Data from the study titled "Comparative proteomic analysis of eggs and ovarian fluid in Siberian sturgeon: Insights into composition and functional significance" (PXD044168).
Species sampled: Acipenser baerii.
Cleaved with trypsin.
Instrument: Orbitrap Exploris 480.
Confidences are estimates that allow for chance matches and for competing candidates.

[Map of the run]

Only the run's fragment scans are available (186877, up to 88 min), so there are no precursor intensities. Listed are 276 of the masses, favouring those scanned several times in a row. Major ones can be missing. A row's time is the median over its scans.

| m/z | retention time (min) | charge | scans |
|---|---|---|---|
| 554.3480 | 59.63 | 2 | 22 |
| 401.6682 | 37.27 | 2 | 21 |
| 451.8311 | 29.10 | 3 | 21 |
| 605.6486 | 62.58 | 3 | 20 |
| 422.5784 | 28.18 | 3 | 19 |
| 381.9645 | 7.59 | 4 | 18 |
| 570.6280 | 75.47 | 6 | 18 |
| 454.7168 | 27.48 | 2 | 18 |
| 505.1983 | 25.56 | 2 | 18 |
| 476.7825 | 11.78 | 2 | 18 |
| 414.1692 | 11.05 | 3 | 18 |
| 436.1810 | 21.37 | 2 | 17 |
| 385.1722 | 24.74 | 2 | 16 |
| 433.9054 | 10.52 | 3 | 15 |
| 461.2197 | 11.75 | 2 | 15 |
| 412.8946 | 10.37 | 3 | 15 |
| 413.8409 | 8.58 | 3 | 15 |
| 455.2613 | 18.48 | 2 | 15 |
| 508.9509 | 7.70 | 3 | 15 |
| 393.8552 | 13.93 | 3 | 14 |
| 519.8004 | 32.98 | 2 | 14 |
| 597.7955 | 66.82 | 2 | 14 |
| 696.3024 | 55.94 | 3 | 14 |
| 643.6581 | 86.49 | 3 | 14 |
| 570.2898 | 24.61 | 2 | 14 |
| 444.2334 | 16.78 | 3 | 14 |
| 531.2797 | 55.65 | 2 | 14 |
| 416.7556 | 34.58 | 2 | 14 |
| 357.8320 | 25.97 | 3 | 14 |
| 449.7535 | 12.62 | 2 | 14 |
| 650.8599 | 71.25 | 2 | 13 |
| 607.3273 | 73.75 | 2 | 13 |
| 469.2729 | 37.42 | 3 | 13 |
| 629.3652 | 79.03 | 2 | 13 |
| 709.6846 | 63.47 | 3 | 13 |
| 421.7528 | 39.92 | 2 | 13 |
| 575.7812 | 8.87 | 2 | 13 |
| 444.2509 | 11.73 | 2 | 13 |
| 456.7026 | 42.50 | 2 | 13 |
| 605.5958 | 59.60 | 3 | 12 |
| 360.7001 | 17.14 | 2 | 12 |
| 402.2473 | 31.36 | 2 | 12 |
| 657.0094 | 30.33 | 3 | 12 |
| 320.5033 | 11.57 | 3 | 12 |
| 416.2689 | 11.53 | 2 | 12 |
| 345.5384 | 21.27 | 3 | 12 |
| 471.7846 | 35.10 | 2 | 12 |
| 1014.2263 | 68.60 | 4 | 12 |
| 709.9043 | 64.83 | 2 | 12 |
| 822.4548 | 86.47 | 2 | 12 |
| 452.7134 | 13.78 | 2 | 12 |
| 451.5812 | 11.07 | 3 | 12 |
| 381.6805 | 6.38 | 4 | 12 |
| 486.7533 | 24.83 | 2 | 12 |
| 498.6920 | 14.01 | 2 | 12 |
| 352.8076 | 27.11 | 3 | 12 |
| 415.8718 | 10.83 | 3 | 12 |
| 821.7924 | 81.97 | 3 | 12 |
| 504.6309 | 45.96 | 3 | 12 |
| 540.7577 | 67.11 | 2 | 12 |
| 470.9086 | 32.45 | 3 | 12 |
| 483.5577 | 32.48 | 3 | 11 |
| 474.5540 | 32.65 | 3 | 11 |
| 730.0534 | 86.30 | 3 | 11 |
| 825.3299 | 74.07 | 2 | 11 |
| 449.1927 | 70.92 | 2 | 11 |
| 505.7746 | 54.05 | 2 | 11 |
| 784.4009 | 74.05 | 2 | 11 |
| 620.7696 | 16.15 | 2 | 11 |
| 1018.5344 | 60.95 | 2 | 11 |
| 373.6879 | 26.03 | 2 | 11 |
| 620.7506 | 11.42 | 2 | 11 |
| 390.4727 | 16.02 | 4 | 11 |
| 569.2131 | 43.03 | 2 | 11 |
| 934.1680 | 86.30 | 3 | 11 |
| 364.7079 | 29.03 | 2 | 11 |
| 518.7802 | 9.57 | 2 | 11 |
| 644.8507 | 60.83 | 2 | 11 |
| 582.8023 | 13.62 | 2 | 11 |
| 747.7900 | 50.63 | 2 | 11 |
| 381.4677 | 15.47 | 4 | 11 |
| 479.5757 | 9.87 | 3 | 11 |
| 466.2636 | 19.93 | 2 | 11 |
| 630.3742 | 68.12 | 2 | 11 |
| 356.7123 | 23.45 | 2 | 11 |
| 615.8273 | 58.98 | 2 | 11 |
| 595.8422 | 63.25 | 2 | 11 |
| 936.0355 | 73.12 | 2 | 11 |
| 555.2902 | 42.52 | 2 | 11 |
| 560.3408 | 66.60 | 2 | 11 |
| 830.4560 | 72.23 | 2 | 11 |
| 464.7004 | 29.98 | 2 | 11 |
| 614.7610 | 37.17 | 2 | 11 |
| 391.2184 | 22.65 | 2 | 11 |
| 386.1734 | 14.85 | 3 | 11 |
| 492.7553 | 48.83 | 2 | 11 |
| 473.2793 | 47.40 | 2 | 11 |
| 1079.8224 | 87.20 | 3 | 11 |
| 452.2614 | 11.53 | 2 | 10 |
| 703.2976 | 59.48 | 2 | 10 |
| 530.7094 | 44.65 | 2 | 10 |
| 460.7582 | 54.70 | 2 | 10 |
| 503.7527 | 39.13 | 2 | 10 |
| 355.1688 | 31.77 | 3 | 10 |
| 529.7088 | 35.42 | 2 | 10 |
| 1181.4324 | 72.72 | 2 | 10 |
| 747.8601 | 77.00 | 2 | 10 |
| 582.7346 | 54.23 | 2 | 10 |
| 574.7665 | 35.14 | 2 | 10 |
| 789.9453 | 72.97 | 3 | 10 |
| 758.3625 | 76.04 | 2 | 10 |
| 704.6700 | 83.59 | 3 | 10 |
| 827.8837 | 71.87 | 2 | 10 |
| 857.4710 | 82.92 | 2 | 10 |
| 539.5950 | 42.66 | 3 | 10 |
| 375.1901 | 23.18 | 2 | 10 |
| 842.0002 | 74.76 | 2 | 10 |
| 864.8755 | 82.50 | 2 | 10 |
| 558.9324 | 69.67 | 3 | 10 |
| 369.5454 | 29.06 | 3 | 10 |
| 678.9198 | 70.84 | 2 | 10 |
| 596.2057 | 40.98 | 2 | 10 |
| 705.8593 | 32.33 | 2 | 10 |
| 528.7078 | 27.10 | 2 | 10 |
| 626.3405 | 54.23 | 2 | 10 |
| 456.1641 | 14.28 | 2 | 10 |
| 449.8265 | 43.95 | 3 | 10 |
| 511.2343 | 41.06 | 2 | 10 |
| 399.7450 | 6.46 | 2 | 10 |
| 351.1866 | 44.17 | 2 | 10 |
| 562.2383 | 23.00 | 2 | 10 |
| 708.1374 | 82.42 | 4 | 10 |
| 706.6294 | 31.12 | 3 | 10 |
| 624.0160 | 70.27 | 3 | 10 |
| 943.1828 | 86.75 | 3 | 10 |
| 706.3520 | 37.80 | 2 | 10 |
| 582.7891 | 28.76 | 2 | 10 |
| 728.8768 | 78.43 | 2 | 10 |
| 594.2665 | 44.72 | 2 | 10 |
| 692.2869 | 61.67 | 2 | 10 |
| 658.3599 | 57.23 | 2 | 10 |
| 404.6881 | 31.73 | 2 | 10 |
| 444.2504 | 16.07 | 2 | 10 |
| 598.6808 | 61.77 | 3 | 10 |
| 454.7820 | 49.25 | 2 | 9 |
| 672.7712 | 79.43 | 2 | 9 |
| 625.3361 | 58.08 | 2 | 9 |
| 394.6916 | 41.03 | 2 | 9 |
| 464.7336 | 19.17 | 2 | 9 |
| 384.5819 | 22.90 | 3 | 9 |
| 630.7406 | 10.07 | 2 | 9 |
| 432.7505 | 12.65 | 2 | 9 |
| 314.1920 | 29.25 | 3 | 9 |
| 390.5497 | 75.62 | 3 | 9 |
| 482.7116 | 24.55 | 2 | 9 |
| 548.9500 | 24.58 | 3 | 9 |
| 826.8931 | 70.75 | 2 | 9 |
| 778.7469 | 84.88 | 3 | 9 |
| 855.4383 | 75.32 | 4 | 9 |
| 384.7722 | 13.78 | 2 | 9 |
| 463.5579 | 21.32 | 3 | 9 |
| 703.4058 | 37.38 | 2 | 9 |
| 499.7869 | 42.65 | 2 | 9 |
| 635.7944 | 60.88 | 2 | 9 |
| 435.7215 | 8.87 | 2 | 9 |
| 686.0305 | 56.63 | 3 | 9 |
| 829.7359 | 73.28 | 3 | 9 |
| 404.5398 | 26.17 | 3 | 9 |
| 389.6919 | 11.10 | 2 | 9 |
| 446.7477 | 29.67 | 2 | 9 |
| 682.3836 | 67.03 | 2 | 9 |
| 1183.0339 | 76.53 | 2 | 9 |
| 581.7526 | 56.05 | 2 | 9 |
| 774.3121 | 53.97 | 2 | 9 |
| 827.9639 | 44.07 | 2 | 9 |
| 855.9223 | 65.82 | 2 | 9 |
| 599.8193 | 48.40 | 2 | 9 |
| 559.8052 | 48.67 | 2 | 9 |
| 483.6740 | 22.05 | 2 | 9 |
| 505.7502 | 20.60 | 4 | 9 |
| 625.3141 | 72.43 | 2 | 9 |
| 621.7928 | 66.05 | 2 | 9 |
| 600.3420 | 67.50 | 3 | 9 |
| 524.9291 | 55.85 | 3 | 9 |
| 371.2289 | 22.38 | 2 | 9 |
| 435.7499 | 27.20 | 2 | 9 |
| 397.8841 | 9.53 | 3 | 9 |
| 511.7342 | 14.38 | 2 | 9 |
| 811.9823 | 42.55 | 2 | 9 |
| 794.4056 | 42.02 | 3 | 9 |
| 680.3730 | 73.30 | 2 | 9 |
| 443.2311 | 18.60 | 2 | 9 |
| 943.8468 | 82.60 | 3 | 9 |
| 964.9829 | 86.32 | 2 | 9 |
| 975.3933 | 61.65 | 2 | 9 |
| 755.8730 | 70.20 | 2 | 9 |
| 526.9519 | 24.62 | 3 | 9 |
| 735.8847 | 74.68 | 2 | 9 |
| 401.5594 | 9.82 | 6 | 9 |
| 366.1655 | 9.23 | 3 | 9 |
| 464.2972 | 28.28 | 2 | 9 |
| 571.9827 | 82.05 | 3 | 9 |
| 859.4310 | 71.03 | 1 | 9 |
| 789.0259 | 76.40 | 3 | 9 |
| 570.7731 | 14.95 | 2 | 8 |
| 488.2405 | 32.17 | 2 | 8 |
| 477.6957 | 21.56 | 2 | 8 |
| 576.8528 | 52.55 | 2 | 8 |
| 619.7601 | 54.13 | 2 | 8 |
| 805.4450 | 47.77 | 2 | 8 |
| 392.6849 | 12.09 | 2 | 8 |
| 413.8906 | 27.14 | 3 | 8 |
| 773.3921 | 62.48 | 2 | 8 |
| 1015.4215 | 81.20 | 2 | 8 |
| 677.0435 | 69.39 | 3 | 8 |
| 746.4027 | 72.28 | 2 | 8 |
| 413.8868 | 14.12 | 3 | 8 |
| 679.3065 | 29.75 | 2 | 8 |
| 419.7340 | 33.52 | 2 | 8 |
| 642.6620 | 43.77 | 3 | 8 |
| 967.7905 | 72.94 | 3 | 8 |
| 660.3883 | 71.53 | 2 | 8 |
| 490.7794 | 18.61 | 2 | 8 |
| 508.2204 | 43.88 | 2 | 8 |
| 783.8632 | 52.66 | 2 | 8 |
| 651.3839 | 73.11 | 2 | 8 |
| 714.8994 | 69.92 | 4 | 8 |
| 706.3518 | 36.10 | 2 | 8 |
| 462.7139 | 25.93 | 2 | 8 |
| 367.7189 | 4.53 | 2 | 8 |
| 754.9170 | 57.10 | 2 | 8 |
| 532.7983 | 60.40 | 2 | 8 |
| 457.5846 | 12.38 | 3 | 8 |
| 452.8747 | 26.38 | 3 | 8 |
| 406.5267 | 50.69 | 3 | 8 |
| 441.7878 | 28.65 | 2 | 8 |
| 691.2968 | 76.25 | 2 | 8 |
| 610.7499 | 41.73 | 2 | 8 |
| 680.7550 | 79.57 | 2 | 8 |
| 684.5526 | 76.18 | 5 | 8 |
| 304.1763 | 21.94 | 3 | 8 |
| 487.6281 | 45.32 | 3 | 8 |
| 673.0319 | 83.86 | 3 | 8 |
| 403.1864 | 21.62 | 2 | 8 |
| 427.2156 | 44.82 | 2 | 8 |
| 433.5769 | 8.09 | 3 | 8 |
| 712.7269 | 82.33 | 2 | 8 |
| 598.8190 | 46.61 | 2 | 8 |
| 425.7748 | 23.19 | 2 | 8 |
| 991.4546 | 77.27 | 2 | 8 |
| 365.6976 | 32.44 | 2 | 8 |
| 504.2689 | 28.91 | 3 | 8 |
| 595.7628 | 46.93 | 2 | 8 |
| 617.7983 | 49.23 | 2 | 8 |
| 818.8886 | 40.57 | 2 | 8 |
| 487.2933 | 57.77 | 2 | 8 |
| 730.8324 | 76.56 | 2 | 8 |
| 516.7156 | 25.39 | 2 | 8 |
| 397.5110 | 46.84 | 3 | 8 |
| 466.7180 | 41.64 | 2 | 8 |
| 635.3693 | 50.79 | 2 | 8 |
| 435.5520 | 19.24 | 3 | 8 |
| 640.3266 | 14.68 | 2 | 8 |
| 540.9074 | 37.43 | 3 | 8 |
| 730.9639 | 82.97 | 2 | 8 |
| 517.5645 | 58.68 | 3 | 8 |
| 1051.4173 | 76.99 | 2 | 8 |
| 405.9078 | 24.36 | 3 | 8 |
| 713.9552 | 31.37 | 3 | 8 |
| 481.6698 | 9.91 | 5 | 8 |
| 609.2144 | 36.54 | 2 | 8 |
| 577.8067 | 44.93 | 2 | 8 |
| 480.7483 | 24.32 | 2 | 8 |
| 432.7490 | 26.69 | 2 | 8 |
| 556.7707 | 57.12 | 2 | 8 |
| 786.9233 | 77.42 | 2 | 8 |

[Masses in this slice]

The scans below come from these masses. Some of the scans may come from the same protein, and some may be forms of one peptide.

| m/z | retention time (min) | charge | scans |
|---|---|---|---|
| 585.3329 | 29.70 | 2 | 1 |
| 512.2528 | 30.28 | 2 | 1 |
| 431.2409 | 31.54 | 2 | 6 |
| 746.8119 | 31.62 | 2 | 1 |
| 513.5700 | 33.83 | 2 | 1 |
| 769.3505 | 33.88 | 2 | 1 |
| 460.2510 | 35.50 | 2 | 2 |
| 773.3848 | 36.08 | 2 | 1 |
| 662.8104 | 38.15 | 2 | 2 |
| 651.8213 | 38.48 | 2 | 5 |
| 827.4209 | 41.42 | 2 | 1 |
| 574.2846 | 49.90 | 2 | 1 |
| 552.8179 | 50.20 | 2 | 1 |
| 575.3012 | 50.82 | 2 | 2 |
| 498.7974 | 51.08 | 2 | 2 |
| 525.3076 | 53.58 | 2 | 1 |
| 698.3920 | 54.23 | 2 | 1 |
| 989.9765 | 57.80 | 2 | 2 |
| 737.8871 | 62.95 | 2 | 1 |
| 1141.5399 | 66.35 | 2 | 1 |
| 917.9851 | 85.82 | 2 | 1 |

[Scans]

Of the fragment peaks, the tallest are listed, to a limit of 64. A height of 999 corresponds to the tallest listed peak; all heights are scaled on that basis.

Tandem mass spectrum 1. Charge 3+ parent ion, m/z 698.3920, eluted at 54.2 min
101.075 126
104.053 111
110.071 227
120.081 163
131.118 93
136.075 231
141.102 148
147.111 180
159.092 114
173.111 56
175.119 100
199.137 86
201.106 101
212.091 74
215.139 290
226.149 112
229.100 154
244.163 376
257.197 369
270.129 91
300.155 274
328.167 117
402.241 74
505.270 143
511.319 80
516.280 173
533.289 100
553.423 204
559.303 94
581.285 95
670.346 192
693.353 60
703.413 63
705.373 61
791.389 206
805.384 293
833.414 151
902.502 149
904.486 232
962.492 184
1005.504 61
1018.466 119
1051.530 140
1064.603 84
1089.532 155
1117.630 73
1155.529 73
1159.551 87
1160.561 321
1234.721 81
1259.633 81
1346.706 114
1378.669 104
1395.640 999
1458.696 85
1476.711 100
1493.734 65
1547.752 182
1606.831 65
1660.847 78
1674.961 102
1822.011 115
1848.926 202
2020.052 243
Annotated peaks: 147.111 y1, 244.163 y2, 1064.603 y9, 1234.721 y11, 1674.961 y15, 1822.011 y16, 1493.734 b14, 1606.831 b15, 902.502 y16-H2O(2+), 1346.706 b13-H2O, 1476.711 b14-NH3, 141.102 a2, 110.071 imm(H), 120.081 imm(F)
Top candidate: APTFNNVLGIHEAELLKPK isolated at M+2, moderate, 65%

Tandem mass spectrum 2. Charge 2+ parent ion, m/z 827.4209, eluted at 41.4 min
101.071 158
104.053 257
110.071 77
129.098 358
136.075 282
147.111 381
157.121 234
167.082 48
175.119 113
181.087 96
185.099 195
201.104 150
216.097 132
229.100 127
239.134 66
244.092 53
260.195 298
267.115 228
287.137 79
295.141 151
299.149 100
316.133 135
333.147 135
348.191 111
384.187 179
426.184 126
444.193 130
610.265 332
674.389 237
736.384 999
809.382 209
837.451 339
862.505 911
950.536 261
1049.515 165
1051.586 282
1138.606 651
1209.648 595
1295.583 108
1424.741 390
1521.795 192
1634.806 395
Annotated peaks: 147.111 y1, 260.195 y2, 674.389 y6, 837.451 y7, 950.536 y8, 1051.586 y9, 1138.606 y10, 1209.648 y11, 1424.741 y13, 1521.795 y14, 229.100 b2, 316.133 b3, 444.193 b4, 426.184 b4-H2O, 201.104 a2, 216.097 int. SQ, 287.137 int. SQA, 384.187 int. PSQA, 101.071 imm(Q), 104.053 imm(M), 136.075 imm(Y)
Top candidate: MPSQASTLYSNNVLK isolated at M+1, very high, 99%

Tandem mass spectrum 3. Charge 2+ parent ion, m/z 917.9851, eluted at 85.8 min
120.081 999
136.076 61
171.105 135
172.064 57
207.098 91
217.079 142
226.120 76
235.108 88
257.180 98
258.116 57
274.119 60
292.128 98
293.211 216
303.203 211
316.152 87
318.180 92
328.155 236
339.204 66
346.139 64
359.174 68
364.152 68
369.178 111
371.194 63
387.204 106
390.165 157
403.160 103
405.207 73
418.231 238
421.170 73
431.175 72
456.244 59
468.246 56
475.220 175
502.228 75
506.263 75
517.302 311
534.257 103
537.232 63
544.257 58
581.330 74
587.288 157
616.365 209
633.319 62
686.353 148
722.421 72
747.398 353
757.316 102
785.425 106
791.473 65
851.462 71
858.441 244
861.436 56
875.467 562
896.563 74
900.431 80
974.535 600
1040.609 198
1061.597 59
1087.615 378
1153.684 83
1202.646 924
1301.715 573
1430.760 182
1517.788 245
Annotated peaks: 303.203 y3, 418.231 y4, 517.302 y5, 616.365 y6, 747.398 y7, 875.467 y8, 974.535 y9, 1087.615 y10, 1202.646 y11, 1301.715 y12, 1430.760 y13, 1517.788 y14, 318.180 b3, 405.207 b4, 534.257 b5, 633.319 b6, 861.436 b8, 858.441 y8-NH3, 387.204 b4-H2O, 506.263 a5, 235.108 int. FS, 274.119 int. GFS-H2O, 292.128 int. GFS, 316.152 int. SEV, 346.139 int. FSE-H2O, 359.174 int. VQM, 364.152 int. FSE, 371.194 int. VVDG, 421.170 int. GFSE, 431.175 int. SEVD, 456.244 int. DLVQ, 120.081 imm(F)
Top candidate: LGFSEVDLVQMVVDGVK, very high, 99%

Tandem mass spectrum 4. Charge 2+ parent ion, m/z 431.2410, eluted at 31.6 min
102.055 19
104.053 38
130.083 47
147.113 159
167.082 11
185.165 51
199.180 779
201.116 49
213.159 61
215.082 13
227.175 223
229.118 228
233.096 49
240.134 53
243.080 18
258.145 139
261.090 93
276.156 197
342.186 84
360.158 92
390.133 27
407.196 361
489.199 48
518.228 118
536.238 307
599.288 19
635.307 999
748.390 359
Annotated peaks: 147.113 y1, 276.156 y2, 407.196 y3, 536.238 y4, 635.307 y5, 748.390 y6, 227.175 b2, 258.145 y2-H2O, 518.228 y4-H2O, 199.180 a2, 185.165 int. LV-CO, 213.159 int. LV, 229.118 int. VE, 233.096 int. EM-CO, 243.080 int. EM-H2O, 261.090 int. EM, 360.158 int. VEM, 390.133 int. EME, 489.199 int. VEME, 102.055 imm(E), 104.053 imm(M)
Top candidate: LLVEMEK, very high, 99%

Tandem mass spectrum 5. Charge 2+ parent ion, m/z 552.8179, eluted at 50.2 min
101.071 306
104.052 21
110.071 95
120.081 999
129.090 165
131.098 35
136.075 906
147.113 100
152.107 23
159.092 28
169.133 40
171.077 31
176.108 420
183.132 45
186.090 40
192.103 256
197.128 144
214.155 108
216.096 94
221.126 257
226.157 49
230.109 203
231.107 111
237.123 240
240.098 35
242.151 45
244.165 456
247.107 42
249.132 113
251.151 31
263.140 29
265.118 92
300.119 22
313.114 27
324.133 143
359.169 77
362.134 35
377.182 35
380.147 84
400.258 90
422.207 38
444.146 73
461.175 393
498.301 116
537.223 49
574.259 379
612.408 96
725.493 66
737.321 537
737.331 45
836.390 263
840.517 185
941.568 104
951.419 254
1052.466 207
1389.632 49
Annotated peaks: 147.113 y1, 244.165 y2, 400.258 y4, 612.408 y6, 725.493 y7, 840.517 y8, 941.568 y9, 265.118 b2, 380.147 b3, 226.157 y2-H2O, 247.107 b2-H2O, 362.134 b3-H2O, 237.123 a2, 136.075 imm(Y)
Top candidate: YTDLLVGVPK, very high, 99%
Another precursor seems to contribute: FTQLNTDVYIHC(mmts)R (3+), giving 377.182 b3, 461.175 y3, 574.259 y4, 737.321 y5, 836.390 y6, 951.419 y7, 1052.466 y8

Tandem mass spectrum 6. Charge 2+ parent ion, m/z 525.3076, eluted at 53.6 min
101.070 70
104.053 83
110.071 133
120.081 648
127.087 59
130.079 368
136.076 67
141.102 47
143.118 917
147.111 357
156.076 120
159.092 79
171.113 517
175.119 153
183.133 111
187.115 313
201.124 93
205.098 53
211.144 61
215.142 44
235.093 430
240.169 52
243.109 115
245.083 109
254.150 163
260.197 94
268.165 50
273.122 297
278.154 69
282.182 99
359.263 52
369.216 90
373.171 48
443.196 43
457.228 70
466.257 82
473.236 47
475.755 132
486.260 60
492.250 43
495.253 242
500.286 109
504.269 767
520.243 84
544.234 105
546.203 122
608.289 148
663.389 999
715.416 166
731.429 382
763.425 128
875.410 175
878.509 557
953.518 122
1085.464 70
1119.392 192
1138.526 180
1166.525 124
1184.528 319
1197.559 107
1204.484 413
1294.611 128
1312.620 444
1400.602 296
Annotated peaks: 147.111 y1, 260.197 y2, 359.263 y3, 731.429 y7, 878.509 y8, 171.113 b2, 143.118 a2, 373.171 int. GSDL, 120.081 imm(F)
Top candidate: AVFGSDLVLK isolated at M+1, very high, 98%

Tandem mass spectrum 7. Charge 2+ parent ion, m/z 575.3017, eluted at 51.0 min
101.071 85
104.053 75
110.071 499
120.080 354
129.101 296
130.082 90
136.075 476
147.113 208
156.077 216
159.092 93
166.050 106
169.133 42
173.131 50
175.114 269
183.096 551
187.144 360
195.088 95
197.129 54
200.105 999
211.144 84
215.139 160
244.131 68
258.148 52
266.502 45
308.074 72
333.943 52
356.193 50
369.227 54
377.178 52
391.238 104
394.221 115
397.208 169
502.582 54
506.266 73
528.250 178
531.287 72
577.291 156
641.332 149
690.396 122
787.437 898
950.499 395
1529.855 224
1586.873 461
Annotated peaks: 147.113 y1, 391.238 y3, 506.266 y4, 577.291 y5, 690.396 y6, 787.437 y7, 394.221 y7(2+), 950.499 y8, 200.105 b2, 129.101 y1-H2O, 211.144 int. PI, 397.208 int. PIAD, 528.250 int. PIADM, 641.332 int. PIADMI, 101.071 imm(Q), 104.053 imm(M), 136.075 imm(Y)
Top candidate: AQYPIADMIK, very high, 99%

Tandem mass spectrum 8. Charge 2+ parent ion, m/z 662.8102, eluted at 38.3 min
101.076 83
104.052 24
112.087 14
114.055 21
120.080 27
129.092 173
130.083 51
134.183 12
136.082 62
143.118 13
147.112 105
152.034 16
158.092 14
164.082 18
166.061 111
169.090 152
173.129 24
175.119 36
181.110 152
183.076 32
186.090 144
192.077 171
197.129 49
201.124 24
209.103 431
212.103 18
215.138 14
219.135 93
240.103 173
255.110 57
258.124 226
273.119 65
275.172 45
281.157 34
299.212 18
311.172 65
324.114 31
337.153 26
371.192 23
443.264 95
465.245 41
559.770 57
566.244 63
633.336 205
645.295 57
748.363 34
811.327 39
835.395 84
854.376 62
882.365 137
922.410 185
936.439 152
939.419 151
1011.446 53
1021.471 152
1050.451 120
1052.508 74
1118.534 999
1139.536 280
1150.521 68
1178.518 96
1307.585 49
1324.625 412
Annotated peaks: 147.112 y1, 275.172 y2, 443.264 y4, 939.419 y8, 1052.508 y9, 1139.536 y10, 186.090 b2, 273.119 b3, 882.365 b8, 1050.451 b10, 1178.518 b11, 922.410 y8-NH3, 255.110 b3-H2O, 158.092 a2, 1150.521 a11, 1324.625 prec, 104.052 imm(M)
Top candidate: GQSIDDLMPAQK plus a sodium ion in place of a proton (+21.982 Da), site not determined, high, 90%

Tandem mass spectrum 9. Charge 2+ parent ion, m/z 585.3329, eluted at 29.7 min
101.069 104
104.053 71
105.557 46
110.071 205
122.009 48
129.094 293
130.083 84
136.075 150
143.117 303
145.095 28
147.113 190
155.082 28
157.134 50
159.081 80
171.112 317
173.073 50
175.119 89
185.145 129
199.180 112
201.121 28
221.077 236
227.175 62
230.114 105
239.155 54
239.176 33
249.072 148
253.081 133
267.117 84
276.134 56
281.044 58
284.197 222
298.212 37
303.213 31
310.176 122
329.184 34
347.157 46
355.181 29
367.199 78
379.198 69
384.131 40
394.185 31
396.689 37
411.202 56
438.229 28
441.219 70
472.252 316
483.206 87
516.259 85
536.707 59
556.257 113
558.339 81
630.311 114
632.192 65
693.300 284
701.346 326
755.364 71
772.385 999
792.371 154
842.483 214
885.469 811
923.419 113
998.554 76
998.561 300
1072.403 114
Annotated peaks: 175.119 y1, 630.311 y5, 701.346 y6, 772.385 y7, 885.469 y8, 998.554 y9, 171.112 b2, 284.197 b3, 755.364 y7-NH3, 143.117 a2, 199.180 int. IL-CO, 227.175 int. IL, 298.212 int. ILA, 394.185 int. AANH, 110.071 imm(H)
Top candidate: AVILAANHFGR isolated at M+1, very high, 99%

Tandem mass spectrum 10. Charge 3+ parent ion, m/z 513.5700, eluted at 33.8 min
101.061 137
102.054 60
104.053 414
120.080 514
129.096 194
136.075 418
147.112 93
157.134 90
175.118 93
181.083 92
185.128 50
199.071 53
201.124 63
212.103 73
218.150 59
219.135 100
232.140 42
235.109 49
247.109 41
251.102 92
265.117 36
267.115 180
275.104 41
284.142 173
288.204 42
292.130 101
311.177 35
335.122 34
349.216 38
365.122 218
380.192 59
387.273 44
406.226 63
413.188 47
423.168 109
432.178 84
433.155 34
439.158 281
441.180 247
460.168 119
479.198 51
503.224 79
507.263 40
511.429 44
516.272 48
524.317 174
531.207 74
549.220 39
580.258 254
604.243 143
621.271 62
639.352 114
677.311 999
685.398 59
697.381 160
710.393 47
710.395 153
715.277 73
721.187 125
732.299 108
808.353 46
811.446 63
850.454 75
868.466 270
Annotated peaks: 175.118 y1, 288.204 y2, 387.273 y3, 639.352 y5, 710.395 y6, 811.446 y7, 406.226 y7(2+), 868.466 y8, 516.272 y9(2+), 311.177 y5-H2O(2+), 850.454 y8-H2O, 507.263 y9-H2O(2+), 102.054 a1, 120.080 imm(F), 136.075 imm(Y)
Top candidate: EDFDYGTADHVIR isolated at M+1, very high, 99%

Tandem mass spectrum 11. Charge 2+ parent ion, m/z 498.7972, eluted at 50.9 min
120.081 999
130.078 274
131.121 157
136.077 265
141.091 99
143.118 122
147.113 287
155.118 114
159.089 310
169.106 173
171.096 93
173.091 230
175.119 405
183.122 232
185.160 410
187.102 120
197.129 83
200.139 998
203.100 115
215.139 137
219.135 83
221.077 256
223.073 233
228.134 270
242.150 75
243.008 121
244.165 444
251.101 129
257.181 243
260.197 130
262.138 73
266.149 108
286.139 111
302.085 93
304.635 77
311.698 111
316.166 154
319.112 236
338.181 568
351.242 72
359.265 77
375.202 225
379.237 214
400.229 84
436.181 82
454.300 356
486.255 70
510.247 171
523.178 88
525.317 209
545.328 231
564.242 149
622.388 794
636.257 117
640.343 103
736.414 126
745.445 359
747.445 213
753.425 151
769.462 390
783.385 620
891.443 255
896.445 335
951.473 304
Annotated peaks: 147.113 y1, 244.165 y2, 454.300 y4, 622.388 y6, 311.698 y6(2+), 769.462 y7, 228.134 b2, 375.202 b3, 640.343 b6, 753.425 b7, 200.139 a2, 266.149 int. PAP, 316.166 int. FPA, 120.081 imm(F)
Top candidate: NLFPAPLPK, very high, 99%

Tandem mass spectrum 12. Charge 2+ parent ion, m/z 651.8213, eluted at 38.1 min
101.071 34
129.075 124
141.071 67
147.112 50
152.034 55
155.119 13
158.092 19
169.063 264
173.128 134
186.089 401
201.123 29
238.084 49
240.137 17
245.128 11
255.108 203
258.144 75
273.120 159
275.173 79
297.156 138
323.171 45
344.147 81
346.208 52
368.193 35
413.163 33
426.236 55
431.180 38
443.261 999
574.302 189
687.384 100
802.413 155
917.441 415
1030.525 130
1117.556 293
Against scan 8, this peptide measures about 21.98 Da lighter. Recurring here: that scan's b2, b3, y1, y2 and y4. Moved by the same mass: that scan's y8 to 917.441, y9 to 1030.525, y10 to 1117.556.
Annotated peaks: 147.112 y1, 275.173 y2, 346.208 y3, 443.261 y4, 574.302 y5, 687.384 y6, 802.413 y7, 917.441 y8, 1030.525 y9, 1117.556 y10, 186.089 b2, 273.120 b3, 258.144 y2-NH3, 426.236 y4-NH3, 169.063 b2-NH3, 255.108 b3-H2O, 368.193 b4-H2O, 158.092 a2, 245.128 a3, 173.128 int. SI-CO, 201.123 int. SI, 297.156 int. PAQ, 344.147 int. IDD, 431.180 int. SIDD, 101.071 imm(Q)
Top candidate: GQSIDDLMPAQK, very high, 99%

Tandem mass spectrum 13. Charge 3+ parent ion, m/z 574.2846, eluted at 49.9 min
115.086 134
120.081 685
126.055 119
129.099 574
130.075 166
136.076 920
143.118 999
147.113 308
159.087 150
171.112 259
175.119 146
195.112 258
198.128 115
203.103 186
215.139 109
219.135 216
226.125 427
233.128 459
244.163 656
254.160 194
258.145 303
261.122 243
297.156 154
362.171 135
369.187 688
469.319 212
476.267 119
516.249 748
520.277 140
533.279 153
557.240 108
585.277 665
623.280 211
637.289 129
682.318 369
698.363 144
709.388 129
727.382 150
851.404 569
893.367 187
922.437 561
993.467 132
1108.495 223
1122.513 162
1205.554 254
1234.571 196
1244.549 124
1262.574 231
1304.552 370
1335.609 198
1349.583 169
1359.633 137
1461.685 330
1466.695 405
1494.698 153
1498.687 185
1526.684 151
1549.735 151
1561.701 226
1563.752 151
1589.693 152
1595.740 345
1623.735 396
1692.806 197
Annotated peaks: 147.113 y1, 244.163 y2, 520.277 y4, 993.467 y7, 1122.513 y8, 1549.735 y12, 171.112 b2, 258.145 b3, 143.118 a2, 120.081 imm(F), 136.076 imm(Y)
Top candidate: GISPDKEYFYFEPK isolated at M+1, moderate, 70%

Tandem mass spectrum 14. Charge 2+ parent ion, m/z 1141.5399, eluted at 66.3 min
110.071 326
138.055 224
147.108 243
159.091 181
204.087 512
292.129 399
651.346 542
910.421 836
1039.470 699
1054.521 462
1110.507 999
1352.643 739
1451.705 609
Annotated peaks: 651.346 y7, 910.421 y10, 1039.470 y11, 1110.507 y12, 1352.643 y14, 1451.705 y15, 292.129 b3
Top candidate: SFGAEPLEVELAESGDGVGGYAK, high, 90%

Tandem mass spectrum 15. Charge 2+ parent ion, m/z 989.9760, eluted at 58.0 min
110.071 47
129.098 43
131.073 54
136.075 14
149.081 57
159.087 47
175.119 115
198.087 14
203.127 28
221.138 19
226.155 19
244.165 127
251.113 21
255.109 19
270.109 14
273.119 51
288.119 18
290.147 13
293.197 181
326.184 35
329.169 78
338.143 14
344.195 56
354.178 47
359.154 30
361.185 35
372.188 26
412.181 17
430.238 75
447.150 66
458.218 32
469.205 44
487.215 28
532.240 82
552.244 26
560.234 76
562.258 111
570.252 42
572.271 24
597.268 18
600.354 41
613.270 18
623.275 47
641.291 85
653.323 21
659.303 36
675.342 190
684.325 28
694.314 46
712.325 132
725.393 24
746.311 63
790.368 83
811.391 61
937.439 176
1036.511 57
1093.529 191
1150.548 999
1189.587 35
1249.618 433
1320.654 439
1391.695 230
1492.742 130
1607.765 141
Annotated peaks: 175.119 y1, 290.147 y2, 361.185 y3, 562.258 y5, 675.342 y6, 790.368 y7, 937.439 y8, 1036.511 y9, 1093.529 y10, 1150.548 y11, 1249.618 y12, 1320.654 y13, 1391.695 y14, 1492.742 y15, 1607.765 y16, 273.119 b4, 372.188 b5, 487.215 b6, 659.303 b8, 1189.587 b14, 198.087 b3-H2O, 255.109 b4-H2O, 354.178 b5-H2O, 469.205 b6-H2O, 570.252 b7-H2O, 641.291 b8-H2O, 712.325 b9-H2O, 811.391 b10-H2O, 344.195 a5, 270.109 int. DTA-H2O, 288.119 int. DTA, 359.154 int. DTAA
Top candidate: GTGGVDTAAVGGVFDISNADR, very high, 99%

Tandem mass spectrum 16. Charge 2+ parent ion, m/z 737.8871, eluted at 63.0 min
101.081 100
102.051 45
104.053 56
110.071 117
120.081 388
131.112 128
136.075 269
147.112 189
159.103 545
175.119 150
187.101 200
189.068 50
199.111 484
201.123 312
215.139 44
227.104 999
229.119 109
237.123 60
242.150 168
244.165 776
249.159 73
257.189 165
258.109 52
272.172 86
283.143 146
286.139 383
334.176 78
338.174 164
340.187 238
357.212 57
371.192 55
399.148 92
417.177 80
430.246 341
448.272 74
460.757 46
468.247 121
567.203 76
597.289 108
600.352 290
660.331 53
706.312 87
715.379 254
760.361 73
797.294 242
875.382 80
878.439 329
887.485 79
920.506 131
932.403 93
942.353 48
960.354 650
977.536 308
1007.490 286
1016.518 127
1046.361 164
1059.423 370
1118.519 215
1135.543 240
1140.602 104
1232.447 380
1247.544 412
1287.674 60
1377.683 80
Annotated peaks: 147.112 y1, 448.272 y4, 920.506 y8, 460.757 y8(2+), 977.536 y9, 1140.602 y10, 1287.674 y11, 334.176 b3, 120.081 imm(F), 136.075 imm(Y)
Top candidate: SVFYGPDFITVTK isolated at M+1, moderate, 75%

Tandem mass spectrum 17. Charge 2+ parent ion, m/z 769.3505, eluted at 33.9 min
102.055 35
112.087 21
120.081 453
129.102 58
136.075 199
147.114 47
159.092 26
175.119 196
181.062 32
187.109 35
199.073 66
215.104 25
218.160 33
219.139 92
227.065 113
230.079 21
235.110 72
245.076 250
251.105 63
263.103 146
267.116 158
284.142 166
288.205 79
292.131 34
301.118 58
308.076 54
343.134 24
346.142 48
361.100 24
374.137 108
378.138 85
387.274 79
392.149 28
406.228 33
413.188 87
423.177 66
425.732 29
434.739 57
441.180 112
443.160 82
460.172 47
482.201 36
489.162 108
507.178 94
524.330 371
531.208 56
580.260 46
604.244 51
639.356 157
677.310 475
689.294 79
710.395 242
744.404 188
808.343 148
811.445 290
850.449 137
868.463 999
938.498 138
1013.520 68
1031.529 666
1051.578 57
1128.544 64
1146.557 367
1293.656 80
Annotated peaks: 175.119 y1, 288.205 y2, 387.274 y3, 524.330 y4, 639.356 y5, 710.395 y6, 811.445 y7, 406.228 y7(2+), 868.463 y8, 434.739 y8(2+), 1031.529 y9, 1146.557 y10, 245.076 b2, 392.149 b3, 507.178 b4, 850.449 y8-H2O, 425.732 y8-H2O(2+), 1013.520 y9-H2O, 1128.544 y10-H2O, 227.065 b2-H2O, 374.137 b3-H2O, 489.162 b4-H2O, 102.055 a1, 235.110 int. DF-CO, 263.103 int. DF, 112.087 imm(R-NH3), 120.081 imm(F), 136.075 imm(Y)
Top candidate: EDFDYGTADHVIR, very high, 99%

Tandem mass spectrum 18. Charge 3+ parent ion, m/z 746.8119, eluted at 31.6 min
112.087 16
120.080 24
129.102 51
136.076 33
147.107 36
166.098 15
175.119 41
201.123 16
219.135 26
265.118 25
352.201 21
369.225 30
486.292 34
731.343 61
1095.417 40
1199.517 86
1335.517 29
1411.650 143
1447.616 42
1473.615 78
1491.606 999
Annotated peaks: none
Top candidate: no confident match

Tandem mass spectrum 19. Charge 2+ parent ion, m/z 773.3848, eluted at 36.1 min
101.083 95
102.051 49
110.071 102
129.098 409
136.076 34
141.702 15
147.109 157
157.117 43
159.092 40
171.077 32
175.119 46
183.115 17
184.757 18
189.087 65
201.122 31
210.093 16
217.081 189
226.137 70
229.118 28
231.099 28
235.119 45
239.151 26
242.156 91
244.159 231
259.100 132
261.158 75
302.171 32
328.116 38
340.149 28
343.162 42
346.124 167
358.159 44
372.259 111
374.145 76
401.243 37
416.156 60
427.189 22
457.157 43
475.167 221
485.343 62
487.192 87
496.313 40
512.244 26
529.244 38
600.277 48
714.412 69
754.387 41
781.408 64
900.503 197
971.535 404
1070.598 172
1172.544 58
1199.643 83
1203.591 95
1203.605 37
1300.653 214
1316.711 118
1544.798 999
Annotated peaks: 372.259 y3, 485.343 y4, 714.412 y6, 900.503 y7, 971.535 y8, 1070.598 y9, 1199.643 y10, 217.081 b2, 346.124 b3, 475.167 b4, 328.116 b3-H2O, 457.157 b4-H2O, 189.087 a2, 340.149 int. EEV-H2O, 343.162 int. NDI, 358.159 int. EEV, 416.156 int. WND, 487.192 int. AWND, 529.244 int. WNDI, 159.092 imm(W)
Top candidate: TDEEVAWNDIKPK isolated at M+1, very high, 99%

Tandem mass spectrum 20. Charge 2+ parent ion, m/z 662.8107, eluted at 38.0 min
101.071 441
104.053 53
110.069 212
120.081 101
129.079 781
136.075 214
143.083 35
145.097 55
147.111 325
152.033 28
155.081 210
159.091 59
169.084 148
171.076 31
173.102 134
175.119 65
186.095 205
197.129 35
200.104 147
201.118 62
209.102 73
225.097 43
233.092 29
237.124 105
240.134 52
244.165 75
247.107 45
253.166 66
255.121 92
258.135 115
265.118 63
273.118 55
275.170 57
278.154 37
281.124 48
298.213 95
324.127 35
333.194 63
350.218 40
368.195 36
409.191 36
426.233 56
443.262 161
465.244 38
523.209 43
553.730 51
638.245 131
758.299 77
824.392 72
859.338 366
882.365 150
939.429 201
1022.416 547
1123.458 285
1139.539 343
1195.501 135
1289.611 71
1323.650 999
The same precursor as scan 8 and at about the same time. A modification may sit on another residue here, which would move the fragments between the two sites. Recurring here: scan 8's b3, b8, y1, y2, y4, y8 and y10.
Annotated peaks: 147.111 y1, 275.170 y2, 443.262 y4, 824.392 y7, 939.429 y8, 1139.539 y10, 273.118 b3, 638.245 b6, 882.365 b8, 426.233 y4-NH3, 368.195 b4-H2O, 101.071 imm(Q), 104.053 imm(M)
Top candidate: GQSIDDLMPAQK + a sodium ion in place of a proton (+21.982 Da) (site open), high, 90%

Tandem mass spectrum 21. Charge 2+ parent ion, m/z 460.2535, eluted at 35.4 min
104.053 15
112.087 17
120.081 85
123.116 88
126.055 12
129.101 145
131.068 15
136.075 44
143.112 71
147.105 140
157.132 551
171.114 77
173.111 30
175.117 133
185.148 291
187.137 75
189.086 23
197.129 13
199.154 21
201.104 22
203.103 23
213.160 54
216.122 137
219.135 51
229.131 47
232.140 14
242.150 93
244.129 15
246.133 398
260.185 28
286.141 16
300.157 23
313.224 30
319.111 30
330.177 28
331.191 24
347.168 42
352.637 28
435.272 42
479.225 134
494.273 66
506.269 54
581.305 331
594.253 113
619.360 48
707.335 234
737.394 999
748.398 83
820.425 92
Annotated peaks: 175.117 y1, 506.269 y4, 619.360 y5, 748.398 y6, 171.114 b2, 300.157 b3, 112.087 imm(R-NH3), 120.081 imm(F)
Top candidate: VAEISPFR isolated at M+1, low, 40%

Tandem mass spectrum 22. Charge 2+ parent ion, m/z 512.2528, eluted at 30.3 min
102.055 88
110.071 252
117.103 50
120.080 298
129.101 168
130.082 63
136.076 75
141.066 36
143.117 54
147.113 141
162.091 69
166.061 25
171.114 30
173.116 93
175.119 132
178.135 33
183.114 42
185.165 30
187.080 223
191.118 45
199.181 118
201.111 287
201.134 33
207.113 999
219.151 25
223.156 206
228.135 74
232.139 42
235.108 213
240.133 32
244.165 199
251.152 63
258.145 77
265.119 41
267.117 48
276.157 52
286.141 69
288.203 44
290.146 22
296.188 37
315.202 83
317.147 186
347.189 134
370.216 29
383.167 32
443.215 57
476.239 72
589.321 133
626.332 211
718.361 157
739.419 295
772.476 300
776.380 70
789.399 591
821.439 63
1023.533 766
Annotated peaks: 147.113 y1, 276.157 y2, 347.189 y3, 476.239 y4, 589.321 y5, 718.361 y6, 789.399 y7, 235.108 b2, 129.101 y1-H2O, 258.145 y2-H2O, 207.113 a2, 443.215 int. AELE, 102.055 imm(E), 120.080 imm(F)
Top candidate: SFAELEAEK, very high, 99%

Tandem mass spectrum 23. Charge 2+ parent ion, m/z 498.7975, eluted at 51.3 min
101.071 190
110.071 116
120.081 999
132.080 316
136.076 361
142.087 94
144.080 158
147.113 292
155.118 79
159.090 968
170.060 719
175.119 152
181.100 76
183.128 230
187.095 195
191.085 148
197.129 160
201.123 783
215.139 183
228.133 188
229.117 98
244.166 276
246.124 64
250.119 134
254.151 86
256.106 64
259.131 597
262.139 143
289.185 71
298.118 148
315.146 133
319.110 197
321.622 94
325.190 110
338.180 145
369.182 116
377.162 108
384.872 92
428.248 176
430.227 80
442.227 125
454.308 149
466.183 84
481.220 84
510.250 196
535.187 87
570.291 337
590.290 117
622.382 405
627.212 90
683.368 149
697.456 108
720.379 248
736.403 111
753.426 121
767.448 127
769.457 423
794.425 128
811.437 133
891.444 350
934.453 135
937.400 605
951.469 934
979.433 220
Same precursor as scan 11 and at about the same time. Recurring here: scan 11's b2, b7, y1, y2, y4, y6 and y7.
Annotated peaks: 147.113 y1, 244.166 y2, 454.308 y4, 622.382 y6, 769.457 y7, 228.133 b2, 753.426 b7, 736.403 b7-NH3, 120.081 imm(F)
Top candidate: NLFPAPLPK, high, 95%

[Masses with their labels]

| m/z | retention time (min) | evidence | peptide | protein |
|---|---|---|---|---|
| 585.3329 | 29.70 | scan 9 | AVILAANHFGR isolated at M+1 | NNT |
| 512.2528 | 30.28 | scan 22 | SFAELEAEK | NNT |
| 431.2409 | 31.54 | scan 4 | LLVEMEK | CKB |
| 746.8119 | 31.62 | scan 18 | unknown | - |
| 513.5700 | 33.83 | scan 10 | EDFDYGTADHVIR isolated at M+1 | NNT |
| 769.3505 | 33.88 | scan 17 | EDFDYGTADHVIR | NNT |
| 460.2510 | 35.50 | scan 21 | VAEISPFR isolated at M+1 (only a guess) | NNT, if the peptide is right |
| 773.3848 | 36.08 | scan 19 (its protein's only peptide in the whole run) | TDEEVAWNDIKPK isolated at M+1 | NFU1 iron-sulfur cluster scaffold homolog, mitochondrial (A0A444UN96) (rests on one peptide) |
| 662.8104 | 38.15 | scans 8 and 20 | GQSIDDLMPAQK plus a sodium ion in place of a proton (+21.982 Da), site not determined | CKB |
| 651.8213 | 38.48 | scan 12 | GQSIDDLMPAQK | CKB |
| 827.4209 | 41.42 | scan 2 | MPSQASTLYSNNVLK isolated at M+1 | NNT |
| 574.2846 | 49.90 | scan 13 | GISPDKEYFYFEPK isolated at M+1 (uncertain) | NNT, if the peptide is right |
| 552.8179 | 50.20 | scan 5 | YTDLLVGVPK | NNT |
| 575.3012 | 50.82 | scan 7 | AQYPIADMIK | NNT |
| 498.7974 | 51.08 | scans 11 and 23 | NLFPAPLPK | NNT |
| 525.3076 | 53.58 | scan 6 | AVFGSDLVLK isolated at M+1 | NNT |
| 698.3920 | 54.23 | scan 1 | APTFNNVLGIHEAELLKPK isolated at M+2 (uncertain) | NNT, if the peptide is right |
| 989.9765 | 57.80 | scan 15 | GTGGVDTAAVGGVFDISNADR | CKB |
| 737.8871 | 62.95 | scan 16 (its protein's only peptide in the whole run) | SVFYGPDFITVTK isolated at M+1 (uncertain) | NFU1 iron-sulfur cluster scaffold homolog, mitochondrial (A0A444UN96), if the peptide is right (rests on one peptide) |
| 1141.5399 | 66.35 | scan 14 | SFGAEPLEVELAESGDGVGGYAK | NNT |
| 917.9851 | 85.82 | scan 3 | LGFSEVDLVQMVVDGVK | CKB |

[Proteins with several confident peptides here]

- Scans 2, 5, 6, 7, 9, 10, 11, 14, 17, 22 and 23: 9 peptides of NAD(P) transhydrogenase, mitochondrial (NNT, A0AAD8CED4, Acipenser oxyrinchus). These scans cover residues 50-59, 114-123, 199-209, 264-286, 376-390, 408-420, 430-438, 450-458 and 936-945 of its 1081 residues. Scans 1, 13 and 21 may belong here too.
- Scans 3, 4, 8, 12, 15 and 20: 4 peptides of creatine kinase (CKB, A0AAD8CGR3, Acipenser oxyrinchus). These scans cover residues 316-360 and 365-376 of its 376 residues.